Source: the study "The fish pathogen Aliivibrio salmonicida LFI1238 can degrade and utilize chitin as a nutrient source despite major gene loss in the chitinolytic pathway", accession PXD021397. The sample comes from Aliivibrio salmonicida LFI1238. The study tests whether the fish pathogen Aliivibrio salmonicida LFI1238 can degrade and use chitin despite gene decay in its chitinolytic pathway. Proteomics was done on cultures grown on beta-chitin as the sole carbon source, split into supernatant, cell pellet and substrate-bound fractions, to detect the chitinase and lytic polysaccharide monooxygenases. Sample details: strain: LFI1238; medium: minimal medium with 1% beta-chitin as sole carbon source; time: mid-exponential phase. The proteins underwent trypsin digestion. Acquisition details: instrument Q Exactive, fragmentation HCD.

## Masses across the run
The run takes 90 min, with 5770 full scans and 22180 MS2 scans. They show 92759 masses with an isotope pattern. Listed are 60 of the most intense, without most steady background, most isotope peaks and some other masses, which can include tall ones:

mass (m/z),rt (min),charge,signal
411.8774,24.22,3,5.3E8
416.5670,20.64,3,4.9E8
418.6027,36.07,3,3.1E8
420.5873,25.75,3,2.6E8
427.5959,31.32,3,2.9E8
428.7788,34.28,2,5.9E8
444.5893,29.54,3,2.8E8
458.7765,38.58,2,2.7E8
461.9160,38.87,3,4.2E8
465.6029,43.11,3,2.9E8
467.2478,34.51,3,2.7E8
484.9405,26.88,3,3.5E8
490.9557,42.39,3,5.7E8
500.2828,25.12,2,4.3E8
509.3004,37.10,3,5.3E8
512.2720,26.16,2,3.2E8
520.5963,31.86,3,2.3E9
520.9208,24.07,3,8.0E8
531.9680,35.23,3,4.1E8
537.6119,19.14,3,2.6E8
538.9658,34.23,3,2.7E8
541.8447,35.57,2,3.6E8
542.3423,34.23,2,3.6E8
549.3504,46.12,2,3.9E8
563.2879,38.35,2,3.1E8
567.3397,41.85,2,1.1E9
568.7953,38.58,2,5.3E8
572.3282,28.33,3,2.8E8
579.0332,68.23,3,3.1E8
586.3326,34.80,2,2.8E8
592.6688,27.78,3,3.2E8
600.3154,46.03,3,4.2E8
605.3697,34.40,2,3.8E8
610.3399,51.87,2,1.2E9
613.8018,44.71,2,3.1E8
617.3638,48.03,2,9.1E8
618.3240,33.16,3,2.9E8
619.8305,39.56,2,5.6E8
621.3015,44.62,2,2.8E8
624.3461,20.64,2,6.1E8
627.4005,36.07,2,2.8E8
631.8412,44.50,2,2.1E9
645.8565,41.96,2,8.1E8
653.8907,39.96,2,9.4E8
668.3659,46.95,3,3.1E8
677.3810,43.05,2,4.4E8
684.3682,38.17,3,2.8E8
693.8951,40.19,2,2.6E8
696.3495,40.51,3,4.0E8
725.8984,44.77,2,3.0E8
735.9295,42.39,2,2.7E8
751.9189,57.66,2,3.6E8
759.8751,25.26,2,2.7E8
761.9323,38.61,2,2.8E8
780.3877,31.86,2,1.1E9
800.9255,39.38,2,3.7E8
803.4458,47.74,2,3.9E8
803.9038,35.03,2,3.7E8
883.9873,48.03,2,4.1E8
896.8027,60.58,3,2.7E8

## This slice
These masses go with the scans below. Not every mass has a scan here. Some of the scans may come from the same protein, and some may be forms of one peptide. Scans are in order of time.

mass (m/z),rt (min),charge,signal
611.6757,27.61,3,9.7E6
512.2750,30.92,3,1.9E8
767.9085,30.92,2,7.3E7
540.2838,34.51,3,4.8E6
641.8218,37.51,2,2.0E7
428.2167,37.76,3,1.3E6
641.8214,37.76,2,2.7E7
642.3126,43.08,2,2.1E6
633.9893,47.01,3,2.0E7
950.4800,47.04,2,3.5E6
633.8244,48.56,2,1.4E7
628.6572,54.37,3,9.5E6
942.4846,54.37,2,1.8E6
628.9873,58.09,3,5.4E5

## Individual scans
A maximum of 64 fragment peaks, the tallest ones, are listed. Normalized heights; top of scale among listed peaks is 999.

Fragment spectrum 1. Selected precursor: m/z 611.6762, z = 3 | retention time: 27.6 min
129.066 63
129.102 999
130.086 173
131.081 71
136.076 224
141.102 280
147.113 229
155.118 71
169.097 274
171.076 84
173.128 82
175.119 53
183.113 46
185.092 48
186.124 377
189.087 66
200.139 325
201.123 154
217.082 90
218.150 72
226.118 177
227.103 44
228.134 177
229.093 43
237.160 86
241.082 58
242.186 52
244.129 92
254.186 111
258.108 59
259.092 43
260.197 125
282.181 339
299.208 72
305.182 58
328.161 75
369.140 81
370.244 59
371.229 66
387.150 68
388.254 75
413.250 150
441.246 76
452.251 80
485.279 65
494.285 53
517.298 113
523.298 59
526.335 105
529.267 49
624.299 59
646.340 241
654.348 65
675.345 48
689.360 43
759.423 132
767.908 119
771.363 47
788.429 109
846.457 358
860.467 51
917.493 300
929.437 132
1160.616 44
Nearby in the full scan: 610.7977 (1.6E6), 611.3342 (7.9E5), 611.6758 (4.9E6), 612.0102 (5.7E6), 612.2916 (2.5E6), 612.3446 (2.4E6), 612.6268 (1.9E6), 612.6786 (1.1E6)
Matched peaks: 129.10: y1-H2O, 130.09: y1-NH3, 141.10: b2-H2O++, 147.11: y1, 173.13: SI-CO internal, 183.11: SI-H2O internal, 200.14: KA internal, 201.12: SI internal, 228.13: NI internal, 241.08: EE-H2O internal, 242.19: y2-H2O, 244.13: DK internal, 258.11: EQ internal, 259.09: EE internal, 260.20: y2, 282.18: b2-NH3, 299.21: b2, 369.14: EEQ-H2O internal, 370.24: y3-H2O, 371.23: y3-NH3, 387.15: EEQ internal, 388.25: y3, 413.25: b3, 485.28: b8-H2O++, 494.29: b8++, 517.30: y4, 523.30: y9++, 526.34: b4, 646.34: y5, 654.35: y11++, 759.42: y6, 767.91: y13++, 788.43: b6, 846.46: y7, 860.47: y14++, 917.49: y8, 1160.62: y10
Top hit: LK(cam)NIFDKASIEEQLK, leaning or (cam)-LKNIFDKASIEEQLK, doubtful
The doubt is over which residue is modified.
Protein: PTS system, lactose/cellobiose specific IIB subunit (VSAL_II0823, B6ES91)

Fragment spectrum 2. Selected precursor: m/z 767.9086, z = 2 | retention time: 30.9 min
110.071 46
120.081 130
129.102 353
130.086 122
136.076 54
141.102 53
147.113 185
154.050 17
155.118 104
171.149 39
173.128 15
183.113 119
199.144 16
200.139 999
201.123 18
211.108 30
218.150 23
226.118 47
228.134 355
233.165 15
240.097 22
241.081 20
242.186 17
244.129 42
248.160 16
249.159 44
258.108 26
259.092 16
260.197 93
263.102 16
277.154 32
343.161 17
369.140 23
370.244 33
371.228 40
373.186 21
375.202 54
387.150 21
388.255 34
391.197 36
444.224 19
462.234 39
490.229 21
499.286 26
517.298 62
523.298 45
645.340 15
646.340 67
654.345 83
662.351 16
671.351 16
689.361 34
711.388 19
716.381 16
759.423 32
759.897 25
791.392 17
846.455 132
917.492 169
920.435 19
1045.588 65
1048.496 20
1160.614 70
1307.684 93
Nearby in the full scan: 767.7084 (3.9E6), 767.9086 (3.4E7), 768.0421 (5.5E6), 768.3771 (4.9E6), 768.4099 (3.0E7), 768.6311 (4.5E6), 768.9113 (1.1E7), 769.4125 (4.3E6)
Matched peaks: 120.08: imm(F), 129.10: y1-H2O, 130.09: y1-NH3, 147.11: y1, 173.13: SI-CO internal, 183.11: SI-H2O internal, 200.14: a2, 201.12: SI internal, 211.11: b2-NH3, 228.13: b2, 240.10: EQ-H2O internal, 241.08: EE-H2O internal, 242.19: y2-H2O, 244.13: DK internal, 258.11: EQ internal, 259.09: EE internal, 260.20: y2, 263.10: FD internal, 369.14: EEQ-H2O internal, 370.24: y3-H2O, 371.23: y3-NH3, 375.20: b3, 387.15: EEQ internal, 388.26: y3, 391.20: FDK internal, 462.23: a4, 490.23: b4, 499.29: y4-H2O, 517.30: y4, 523.30: y9++, 645.34: y11-H2O++, 646.34: y5, 654.35: y11++, 671.35: b6-H2O, 689.36: b6, 759.42: y6, 846.46: y7, 917.49: y8, 1045.59: y9, 1160.61: y10, 1307.68: y11
Top hit: NIFDKASIEEQLK, confident
Protein: PTS system, lactose/cellobiose specific IIB subunit (VSAL_II0823, B6ES91)

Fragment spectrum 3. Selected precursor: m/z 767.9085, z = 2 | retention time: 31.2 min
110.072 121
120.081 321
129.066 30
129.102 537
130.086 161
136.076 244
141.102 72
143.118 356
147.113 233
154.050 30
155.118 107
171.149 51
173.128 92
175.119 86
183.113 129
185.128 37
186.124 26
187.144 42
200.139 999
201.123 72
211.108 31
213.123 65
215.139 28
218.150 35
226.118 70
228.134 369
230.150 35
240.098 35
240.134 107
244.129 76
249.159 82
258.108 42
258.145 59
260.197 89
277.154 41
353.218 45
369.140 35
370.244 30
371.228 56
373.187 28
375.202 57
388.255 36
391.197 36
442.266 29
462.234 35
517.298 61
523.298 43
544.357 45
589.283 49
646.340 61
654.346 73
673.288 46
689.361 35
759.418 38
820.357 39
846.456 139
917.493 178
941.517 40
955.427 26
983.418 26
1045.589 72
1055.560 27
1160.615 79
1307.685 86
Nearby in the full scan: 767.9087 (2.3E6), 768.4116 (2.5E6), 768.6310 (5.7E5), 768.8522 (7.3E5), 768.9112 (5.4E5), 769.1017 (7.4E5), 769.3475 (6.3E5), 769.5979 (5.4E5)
The same precursor as scan 2 and at about the same time. The peaks in common include scan 2's y6, y7, y8, y9, y9++, y10, y11 and y11++.
Matched peaks: 120.08: imm(F), 129.10: y1-H2O, 130.09: y1-NH3, 147.11: y1, 173.13: SI-CO internal, 183.11: SI-H2O internal, 200.14: a2, 201.12: SI internal, 211.11: b2-NH3, 228.13: b2, 240.10: EQ-H2O internal, 244.13: DK internal, 258.11: EQ internal, 260.20: y2, 370.24: y3-H2O, 371.23: y3-NH3, 375.20: b3, 388.26: y3, 391.20: FDK internal, 462.23: FDKA internal, 517.30: y4, 523.30: y9++, 646.34: y5, 654.35: y11++, 689.36: b6, 759.42: y6, 846.46: y7, 917.49: y8, 1045.59: y9, 1160.62: y10, 1307.69: y11
Top hit: NIFDKASIEEQLK, confident
Protein: PTS system, lactose/cellobiose specific IIB subunit (VSAL_II0823, B6ES91)

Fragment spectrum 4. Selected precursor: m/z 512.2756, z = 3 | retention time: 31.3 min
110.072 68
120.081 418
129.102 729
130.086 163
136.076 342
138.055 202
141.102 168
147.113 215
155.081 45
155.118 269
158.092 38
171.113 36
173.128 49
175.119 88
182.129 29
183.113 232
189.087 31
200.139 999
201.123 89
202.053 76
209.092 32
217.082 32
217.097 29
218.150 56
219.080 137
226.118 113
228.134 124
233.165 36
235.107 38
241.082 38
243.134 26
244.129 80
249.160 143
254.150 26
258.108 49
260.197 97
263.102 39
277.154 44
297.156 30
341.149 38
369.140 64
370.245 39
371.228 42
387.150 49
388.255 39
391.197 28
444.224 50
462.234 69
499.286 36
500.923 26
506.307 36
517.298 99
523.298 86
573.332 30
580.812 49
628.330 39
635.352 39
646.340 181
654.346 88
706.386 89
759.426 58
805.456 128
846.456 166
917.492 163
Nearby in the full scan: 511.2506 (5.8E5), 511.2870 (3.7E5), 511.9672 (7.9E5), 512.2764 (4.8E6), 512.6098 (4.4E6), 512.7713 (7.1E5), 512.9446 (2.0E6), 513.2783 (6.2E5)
Same neutral mass as scan 2, in a different charge state and at about the same time. Recurring here: scan 2's y3, y4, y5, y6, y7, y8, y9++ and y11++.
Matched peaks: 120.08: imm(F), 129.10: y1-H2O, 130.09: y1-NH3, 147.11: y1, 173.13: SI-CO internal, 183.11: SI-H2O internal, 200.14: a2, 201.12: SI internal, 228.13: b2, 235.11: FD-CO internal, 243.13: IE internal, 244.13: DK internal, 258.11: EQ internal, 260.20: y2, 263.10: FD internal, 369.14: EEQ-H2O internal, 370.25: y3-H2O, 371.23: y3-NH3, 387.15: EEQ internal, 388.26: y3, 391.20: FDK internal, 462.23: FDKA internal, 499.29: y4-H2O, 517.30: y4, 523.30: y9++, 580.81: y10++, 628.33: y5-H2O, 646.34: y5, 654.35: y11++, 759.43: y6, 846.46: y7, 917.49: y8
Top hit: NIFDKASIEEQLK, confident
Protein: PTS system, lactose/cellobiose specific IIB subunit (VSAL_II0823, B6ES91)

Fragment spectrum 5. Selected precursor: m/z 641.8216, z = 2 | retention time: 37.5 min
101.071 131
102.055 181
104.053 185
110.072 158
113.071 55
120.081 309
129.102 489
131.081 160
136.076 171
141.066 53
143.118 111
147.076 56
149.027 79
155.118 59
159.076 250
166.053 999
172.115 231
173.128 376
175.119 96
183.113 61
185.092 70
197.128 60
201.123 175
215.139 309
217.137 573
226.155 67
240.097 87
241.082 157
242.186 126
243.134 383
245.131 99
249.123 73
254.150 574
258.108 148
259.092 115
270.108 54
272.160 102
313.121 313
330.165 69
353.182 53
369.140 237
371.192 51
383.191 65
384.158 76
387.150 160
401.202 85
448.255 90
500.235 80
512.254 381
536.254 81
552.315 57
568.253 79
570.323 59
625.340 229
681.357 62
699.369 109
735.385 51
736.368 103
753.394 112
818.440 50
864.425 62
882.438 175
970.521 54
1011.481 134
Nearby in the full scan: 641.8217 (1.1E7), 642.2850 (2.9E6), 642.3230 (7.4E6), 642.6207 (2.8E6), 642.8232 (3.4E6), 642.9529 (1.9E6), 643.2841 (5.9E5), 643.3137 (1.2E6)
Matched peaks: 101.07: imm(Q), 102.06: imm(E), 104.05: imm(M), 120.08: imm(F), 131.08: a2, 141.07: b2-H2O, 159.08: b2, 166.05: y1, 173.13: SI-CO internal, 183.11: SI-H2O internal, 201.12: SI internal, 215.14: IE-CO internal, 240.10: EQ-H2O internal, 241.08: EE-H2O internal, 242.19: LK internal, 243.13: IE internal, 249.12: y2-CH4SO, 254.15: b3-H2O, 258.11: EQ internal, 259.09: EE internal, 272.16: b3, 313.12: y2, 330.17: SIE internal, 353.18: EQL-H2O internal, 369.14: EEQ-H2O internal, 371.19: EQL internal, 383.19: b4-H2O, 384.16: y3, 387.15: EEQ internal, 401.20: b4, 448.26: y4-CH4SO, 500.24: IEEQ internal, 512.25: y4, 625.34: y5, 736.37: y6-NH3, 753.39: y6, 818.44: y7-CH4SO, 864.43: y7-H2O, 882.44: y7, 970.52: b9, 1011.48: y8
Top hit: ASIEEQLKAFM(ox), confident
Protein: PTS system, lactose/cellobiose specific IIB subunit (VSAL_II0823, B6ES91)

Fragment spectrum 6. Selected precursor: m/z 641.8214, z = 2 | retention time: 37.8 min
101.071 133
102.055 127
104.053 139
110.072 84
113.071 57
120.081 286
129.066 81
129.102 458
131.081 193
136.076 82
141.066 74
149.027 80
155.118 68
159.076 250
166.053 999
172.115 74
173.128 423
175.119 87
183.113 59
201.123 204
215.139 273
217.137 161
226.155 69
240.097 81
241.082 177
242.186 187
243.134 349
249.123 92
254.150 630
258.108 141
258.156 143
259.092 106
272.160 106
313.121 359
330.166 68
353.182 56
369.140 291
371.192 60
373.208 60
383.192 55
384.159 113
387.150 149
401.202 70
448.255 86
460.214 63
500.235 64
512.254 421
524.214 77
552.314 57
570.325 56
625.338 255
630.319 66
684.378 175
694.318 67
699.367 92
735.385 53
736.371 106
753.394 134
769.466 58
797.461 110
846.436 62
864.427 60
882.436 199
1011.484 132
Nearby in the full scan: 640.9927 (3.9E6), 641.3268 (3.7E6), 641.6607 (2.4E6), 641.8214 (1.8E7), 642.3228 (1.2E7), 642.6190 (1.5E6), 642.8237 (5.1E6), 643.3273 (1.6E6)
Same precursor as scan 5 and at about the same time. The peaks in common include scan 5's y1, y2, y3, y4, y5, y6, y7 and y8.
Matched peaks: 101.07: imm(Q), 102.06: imm(E), 104.05: imm(M), 120.08: imm(F), 131.08: a2, 141.07: b2-H2O, 159.08: b2, 166.05: y1, 173.13: SI-CO internal, 183.11: SI-H2O internal, 201.12: SI internal, 215.14: IE-CO internal, 240.10: EQ-H2O internal, 241.08: EE-H2O internal, 242.19: LK internal, 243.13: IE internal, 249.12: y2-CH4SO, 254.15: b3-H2O, 258.11: EQ internal, 259.09: EE internal, 272.16: b3, 313.12: y2, 330.17: SIE internal, 353.18: EQL-H2O internal, 369.14: EEQ-H2O internal, 371.19: EQL internal, 373.21: a4, 383.19: b4-H2O, 384.16: y3, 387.15: EEQ internal, 401.20: b4, 448.26: y4-CH4SO, 500.24: IEEQ internal, 512.25: y4, 625.34: y5, 736.37: y6-NH3, 753.39: y6, 864.43: y7-H2O, 882.44: y7, 1011.48: y8
Top hit: ASIEEQLKAFM(ox), confident
Protein: PTS system, lactose/cellobiose specific IIB subunit (VSAL_II0823, B6ES91)

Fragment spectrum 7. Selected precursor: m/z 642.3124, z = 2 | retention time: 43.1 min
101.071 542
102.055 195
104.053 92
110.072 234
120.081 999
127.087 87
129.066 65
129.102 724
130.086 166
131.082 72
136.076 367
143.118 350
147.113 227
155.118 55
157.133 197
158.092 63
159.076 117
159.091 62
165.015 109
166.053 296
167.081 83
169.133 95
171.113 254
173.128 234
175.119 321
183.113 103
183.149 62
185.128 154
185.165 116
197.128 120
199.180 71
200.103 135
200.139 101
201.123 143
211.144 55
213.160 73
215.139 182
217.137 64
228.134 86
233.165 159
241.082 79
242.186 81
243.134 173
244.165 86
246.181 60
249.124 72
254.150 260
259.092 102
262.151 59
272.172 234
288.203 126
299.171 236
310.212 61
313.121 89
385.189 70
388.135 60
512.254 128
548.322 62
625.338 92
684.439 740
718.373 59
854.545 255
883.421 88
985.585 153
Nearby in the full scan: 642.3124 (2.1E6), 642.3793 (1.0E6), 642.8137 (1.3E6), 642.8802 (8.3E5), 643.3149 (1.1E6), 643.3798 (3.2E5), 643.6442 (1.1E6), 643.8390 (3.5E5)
Compared with scan 5, the neutral mass is about 0.98 Da heavier. Recurring here: scan 5's b2, y1, y2, y4 and y5. Moved by the same mass: that scan's y7 to 883.42.
Matched peaks: 102.06: imm(E), 104.05: imm(M), 120.08: imm(F), 131.08: a2, 159.08: b2, 166.05: y1, 244.17: a3, 249.12: y2-CH4SO, 254.15: b3-H2O, 313.12: y2, 388.14: EEQ(deam) internal, 512.25: y4, 625.34: y5, 883.42: y7
Top hit: ASIEEQ(deam)LKAFM(ox), leaning
Protein: PTS system, lactose/cellobiose specific IIB subunit (VSAL_II0823, B6ES91), if the peptide is right

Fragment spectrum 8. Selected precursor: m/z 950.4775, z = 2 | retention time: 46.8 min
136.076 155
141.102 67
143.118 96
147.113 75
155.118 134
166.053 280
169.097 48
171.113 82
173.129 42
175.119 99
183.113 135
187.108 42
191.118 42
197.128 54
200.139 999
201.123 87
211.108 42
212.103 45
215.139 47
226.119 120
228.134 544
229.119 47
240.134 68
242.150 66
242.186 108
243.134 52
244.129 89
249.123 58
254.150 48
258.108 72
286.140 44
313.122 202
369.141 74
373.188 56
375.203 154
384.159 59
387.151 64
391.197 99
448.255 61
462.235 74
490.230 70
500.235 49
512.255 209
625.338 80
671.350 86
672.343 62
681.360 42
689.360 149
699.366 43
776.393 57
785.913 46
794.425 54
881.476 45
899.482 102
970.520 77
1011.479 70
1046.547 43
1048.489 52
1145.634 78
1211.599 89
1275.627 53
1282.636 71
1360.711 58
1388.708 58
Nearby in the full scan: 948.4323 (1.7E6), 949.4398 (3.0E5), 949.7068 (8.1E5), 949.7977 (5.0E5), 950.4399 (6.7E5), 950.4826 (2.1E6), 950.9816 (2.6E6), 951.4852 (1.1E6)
Against scan 5, the neutral mass is about 617.31 Da heavier. Shared peaks include scan 5's y1, y2, y3, y4, y5 and y8. Moved by the same mass: that scan's b2 to 776.39 (b7 here).
Matched peaks: 166.05: y1, 173.13: SI-CO internal, 183.11: SI-H2O internal, 200.14: a2, 201.12: SI internal, 211.11: b2-NH3, 215.14: IE-CO internal, 228.13: b2, 242.15: QL internal, 242.19: LK internal, 243.13: IE internal, 244.13: DK internal, 249.12: y2-CH4SO, 258.11: EQ internal, 313.12: y2, 369.14: EEQ-H2O internal, 375.20: b3, 384.16: y3, 387.15: EEQ internal, 391.20: FDK internal, 448.26: y4-CH4SO, 462.24: a4, 490.23: b4, 500.24: IEEQ internal, 512.26: y4, 625.34: y5, 671.35: b6-H2O, 689.36: b6, 776.39: b7, 785.91: b14-NH3++, 794.43: b14++, 1011.48: y8, 1211.60: y10, 1275.63: b11, 1282.64: y11, 1360.71: a12, 1388.71: b12
Top hit: NIFDKASIEEQLKAFM(ox), confident
Protein: PTS system, lactose/cellobiose specific IIB subunit (VSAL_II0823, B6ES91)

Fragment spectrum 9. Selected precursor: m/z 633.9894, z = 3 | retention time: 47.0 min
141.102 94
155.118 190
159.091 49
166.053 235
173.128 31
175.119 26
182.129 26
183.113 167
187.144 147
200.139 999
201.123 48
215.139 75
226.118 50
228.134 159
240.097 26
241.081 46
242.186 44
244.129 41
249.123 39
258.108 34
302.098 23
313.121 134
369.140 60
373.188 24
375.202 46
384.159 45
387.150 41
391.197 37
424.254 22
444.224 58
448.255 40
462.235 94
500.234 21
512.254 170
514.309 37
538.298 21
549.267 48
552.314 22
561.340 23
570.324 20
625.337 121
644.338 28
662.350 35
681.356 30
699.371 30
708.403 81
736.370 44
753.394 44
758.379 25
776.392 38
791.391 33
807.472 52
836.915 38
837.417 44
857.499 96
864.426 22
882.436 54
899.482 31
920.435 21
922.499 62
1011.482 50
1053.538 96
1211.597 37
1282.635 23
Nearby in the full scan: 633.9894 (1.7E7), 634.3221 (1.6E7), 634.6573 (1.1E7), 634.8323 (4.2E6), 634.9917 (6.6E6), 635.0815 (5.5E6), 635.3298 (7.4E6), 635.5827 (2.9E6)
The same neutral mass as scan 8, at another charge and at about the same time. The peaks in common include scan 8's y1, y2, y3, y4, y5, y8, y10 and y11.
Matched peaks: 166.05: y1, 173.13: SI-CO internal, 183.11: SI-H2O internal, 200.14: a2, 201.12: SI internal, 228.13: b2, 240.10: EQ-H2O internal, 242.19: LK internal, 244.13: DK internal, 249.12: y2-CH4SO, 258.11: EQ internal, 313.12: y2, 369.14: EEQ-H2O internal, 375.20: b3, 384.16: y3, 387.15: EEQ internal, 391.20: FDK internal, 448.26: y4-CH4SO, 462.24: FDKA internal, 500.23: IEEQ internal, 512.25: y4, 561.34: y5-CH4SO, 625.34: y5, 736.37: y6-NH3, 753.39: y6, 758.38: b7-H2O, 776.39: b7, 836.92: y14++, 837.42: y14++ isotope, 864.43: y7-H2O, 882.44: y7, 1011.48: y8, 1211.60: y10, 1282.64: y11
Top hit: NIFDKASIEEQLKAFM(ox), confident
Protein: PTS system, lactose/cellobiose specific IIB subunit (VSAL_II0823, B6ES91)

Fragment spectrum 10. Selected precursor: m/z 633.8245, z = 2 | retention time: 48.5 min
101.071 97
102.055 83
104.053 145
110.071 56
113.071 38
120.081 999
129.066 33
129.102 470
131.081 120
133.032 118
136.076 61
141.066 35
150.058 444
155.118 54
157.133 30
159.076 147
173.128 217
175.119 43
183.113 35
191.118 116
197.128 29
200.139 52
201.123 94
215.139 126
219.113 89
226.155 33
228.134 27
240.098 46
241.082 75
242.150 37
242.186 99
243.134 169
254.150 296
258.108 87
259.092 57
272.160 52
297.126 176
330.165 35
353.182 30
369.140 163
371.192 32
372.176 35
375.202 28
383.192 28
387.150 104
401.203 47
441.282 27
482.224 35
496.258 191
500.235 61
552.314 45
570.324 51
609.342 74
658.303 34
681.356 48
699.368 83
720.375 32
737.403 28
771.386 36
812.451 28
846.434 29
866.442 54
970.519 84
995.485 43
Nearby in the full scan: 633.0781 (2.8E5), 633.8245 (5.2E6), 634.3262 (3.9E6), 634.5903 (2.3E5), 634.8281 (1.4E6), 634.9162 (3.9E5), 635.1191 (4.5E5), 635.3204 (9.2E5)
Relative to scan 6, this peptide measures about 15.99 Da lighter. Shared peaks include scan 6's b2, b3 and b4. Shifted by that mass: that scan's y1 to 150.06, y2 to 297.13, y4 to 496.26, y5 to 609.34, y6 to 737.40.
Matched peaks: 101.07: imm(Q), 102.06: imm(E), 104.05: imm(M), 120.08: imm(F), 131.08: a2, 141.07: b2-H2O, 150.06: y1, 159.08: b2, 173.13: SI-CO internal, 183.11: SI-H2O internal, 191.12: AF-CO internal, 200.14: KA internal, 201.12: SI internal, 215.14: IE-CO internal, 219.11: AF internal, 240.10: EQ-H2O internal, 241.08: EE-H2O internal, 242.15: QL internal, 242.19: LK internal, 243.13: IE internal, 254.15: b3-H2O, 258.11: EQ internal, 259.09: EE internal, 272.16: b3, 297.13: y2, 330.17: SIE internal, 353.18: EQL-H2O internal, 369.14: EEQ-H2O internal, 371.19: EQL internal, 372.18: IEE internal, 383.19: b4-H2O, 387.15: EEQ internal, 401.20: b4, 441.28: QLKA internal, 496.26: y4, 500.24: IEEQ internal, 609.34: y5, 658.30: b6, 720.38: y6-NH3, 737.40: y6, 771.39: b7, 866.44: y7, 970.52: b9, 995.49: y8
Top hit: ASIEEQLKAFM, confident
Protein: PTS system, lactose/cellobiose specific IIB subunit (VSAL_II0823, B6ES91)

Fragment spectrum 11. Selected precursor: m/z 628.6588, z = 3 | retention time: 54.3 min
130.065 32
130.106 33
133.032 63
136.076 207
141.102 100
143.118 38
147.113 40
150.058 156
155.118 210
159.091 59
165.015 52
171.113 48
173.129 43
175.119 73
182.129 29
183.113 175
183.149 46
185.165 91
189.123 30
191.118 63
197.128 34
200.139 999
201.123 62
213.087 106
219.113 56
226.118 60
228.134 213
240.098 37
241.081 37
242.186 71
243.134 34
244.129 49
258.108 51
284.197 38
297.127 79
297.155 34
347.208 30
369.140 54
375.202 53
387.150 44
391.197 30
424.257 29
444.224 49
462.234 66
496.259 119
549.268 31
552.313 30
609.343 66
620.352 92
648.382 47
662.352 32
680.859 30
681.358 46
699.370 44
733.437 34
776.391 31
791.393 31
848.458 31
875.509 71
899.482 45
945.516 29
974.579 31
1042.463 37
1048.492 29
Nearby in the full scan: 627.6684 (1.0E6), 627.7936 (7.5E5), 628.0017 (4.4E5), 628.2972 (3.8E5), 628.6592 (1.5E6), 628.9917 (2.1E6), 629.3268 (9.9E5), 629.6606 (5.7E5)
Relative to scan 8, this peptide measures about 15.99 Da lighter. Recurring here: that scan's b2, b3 and b7. Moved by the same mass: scan 8's y4 to 496.26, y5 to 609.34.
Matched peaks: 150.06: y1, 200.14: a2, 228.13: b2, 297.13: y2, 347.21: a3, 369.14: EEQ-H2O internal, 375.20: b3, 387.15: EEQ internal, 391.20: FDK internal, 462.23: FDKA internal, 496.26: y4, 609.34: y5, 776.39: b7
Top hit: NIFDKASIEEQLKAFM, fairly confident
Protein: PTS system, lactose/cellobiose specific IIB subunit (VSAL_II0823, B6ES91)

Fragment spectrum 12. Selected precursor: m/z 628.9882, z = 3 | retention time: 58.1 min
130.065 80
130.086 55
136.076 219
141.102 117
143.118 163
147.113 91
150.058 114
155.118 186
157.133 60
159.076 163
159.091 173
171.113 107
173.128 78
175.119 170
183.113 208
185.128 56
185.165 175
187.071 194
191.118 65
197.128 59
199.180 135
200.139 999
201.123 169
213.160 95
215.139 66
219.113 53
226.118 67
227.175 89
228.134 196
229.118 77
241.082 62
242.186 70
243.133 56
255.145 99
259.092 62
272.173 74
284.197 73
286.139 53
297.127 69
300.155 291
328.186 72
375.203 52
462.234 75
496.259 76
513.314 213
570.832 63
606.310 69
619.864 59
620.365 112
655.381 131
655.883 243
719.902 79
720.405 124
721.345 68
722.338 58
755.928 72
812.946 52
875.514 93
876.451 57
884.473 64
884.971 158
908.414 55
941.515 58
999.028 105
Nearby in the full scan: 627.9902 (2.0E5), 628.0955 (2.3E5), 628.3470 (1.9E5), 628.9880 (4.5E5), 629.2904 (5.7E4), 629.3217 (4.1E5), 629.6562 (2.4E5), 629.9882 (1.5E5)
Matched peaks: 150.06: y1, 200.14: a2, 228.13: b2, 297.13: y2, 375.20: b3, 462.23: FDKA internal, 496.26: y4, 876.45: y15-H2O++
Top hit: NIFDKASIEEQLKAFM at M+1, doubtful or NIFDKASIEEQ(deam)LKAFM, doubtful
Either deamidation, or the instrument picked a heavier isotope.
Protein: PTS system, lactose/cellobiose specific IIB subunit (VSAL_II0823, B6ES91), if the peptide is right

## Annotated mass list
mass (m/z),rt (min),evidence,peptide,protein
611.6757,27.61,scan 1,LK(cam)NIFDKASIEEQLK (site uncertain),"PTS system, lactose/cellobiose specific IIB subunit (B6ES91)"
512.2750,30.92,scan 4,NIFDKASIEEQLK,"PTS system, lactose/cellobiose specific IIB subunit (B6ES91)"
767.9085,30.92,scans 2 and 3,NIFDKASIEEQLK,"PTS system, lactose/cellobiose specific IIB subunit (B6ES91)"
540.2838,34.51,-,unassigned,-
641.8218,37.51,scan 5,ASIEEQLKAFM(ox),"PTS system, lactose/cellobiose specific IIB subunit (B6ES91)"
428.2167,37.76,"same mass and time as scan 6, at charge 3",ASIEEQLKAFM(ox),"PTS system, lactose/cellobiose specific IIB subunit (B6ES91)"
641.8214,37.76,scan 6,ASIEEQLKAFM(ox),"PTS system, lactose/cellobiose specific IIB subunit (B6ES91)"
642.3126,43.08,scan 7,ASIEEQ(deam)LKAFM(ox) (uncertain),"PTS system, lactose/cellobiose specific IIB subunit (B6ES91), if the peptide is right"
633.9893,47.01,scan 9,NIFDKASIEEQLKAFM(ox),"PTS system, lactose/cellobiose specific IIB subunit (B6ES91)"
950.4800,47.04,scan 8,NIFDKASIEEQLKAFM(ox),"PTS system, lactose/cellobiose specific IIB subunit (B6ES91)"
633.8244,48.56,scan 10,ASIEEQLKAFM,"PTS system, lactose/cellobiose specific IIB subunit (B6ES91)"
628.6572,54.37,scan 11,NIFDKASIEEQLKAFM,"PTS system, lactose/cellobiose specific IIB subunit (B6ES91)"
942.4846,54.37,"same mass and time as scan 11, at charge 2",NIFDKASIEEQLKAFM,"PTS system, lactose/cellobiose specific IIB subunit (B6ES91)"
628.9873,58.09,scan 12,NIFDKASIEEQLKAFM at M+1 (only a guess),"PTS system, lactose/cellobiose specific IIB subunit (B6ES91), if the peptide is right"

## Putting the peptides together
- Scans 1, 2, 3, 4, 5, 6, 8, 9, 10 and 11: 4 peptides of PTS system, lactose/cellobiose specific IIB subunit (VSAL_II0823, B6ES91). These scans cover residues 72-89 of its 89 residues. Scans 7 and 12 may belong here too.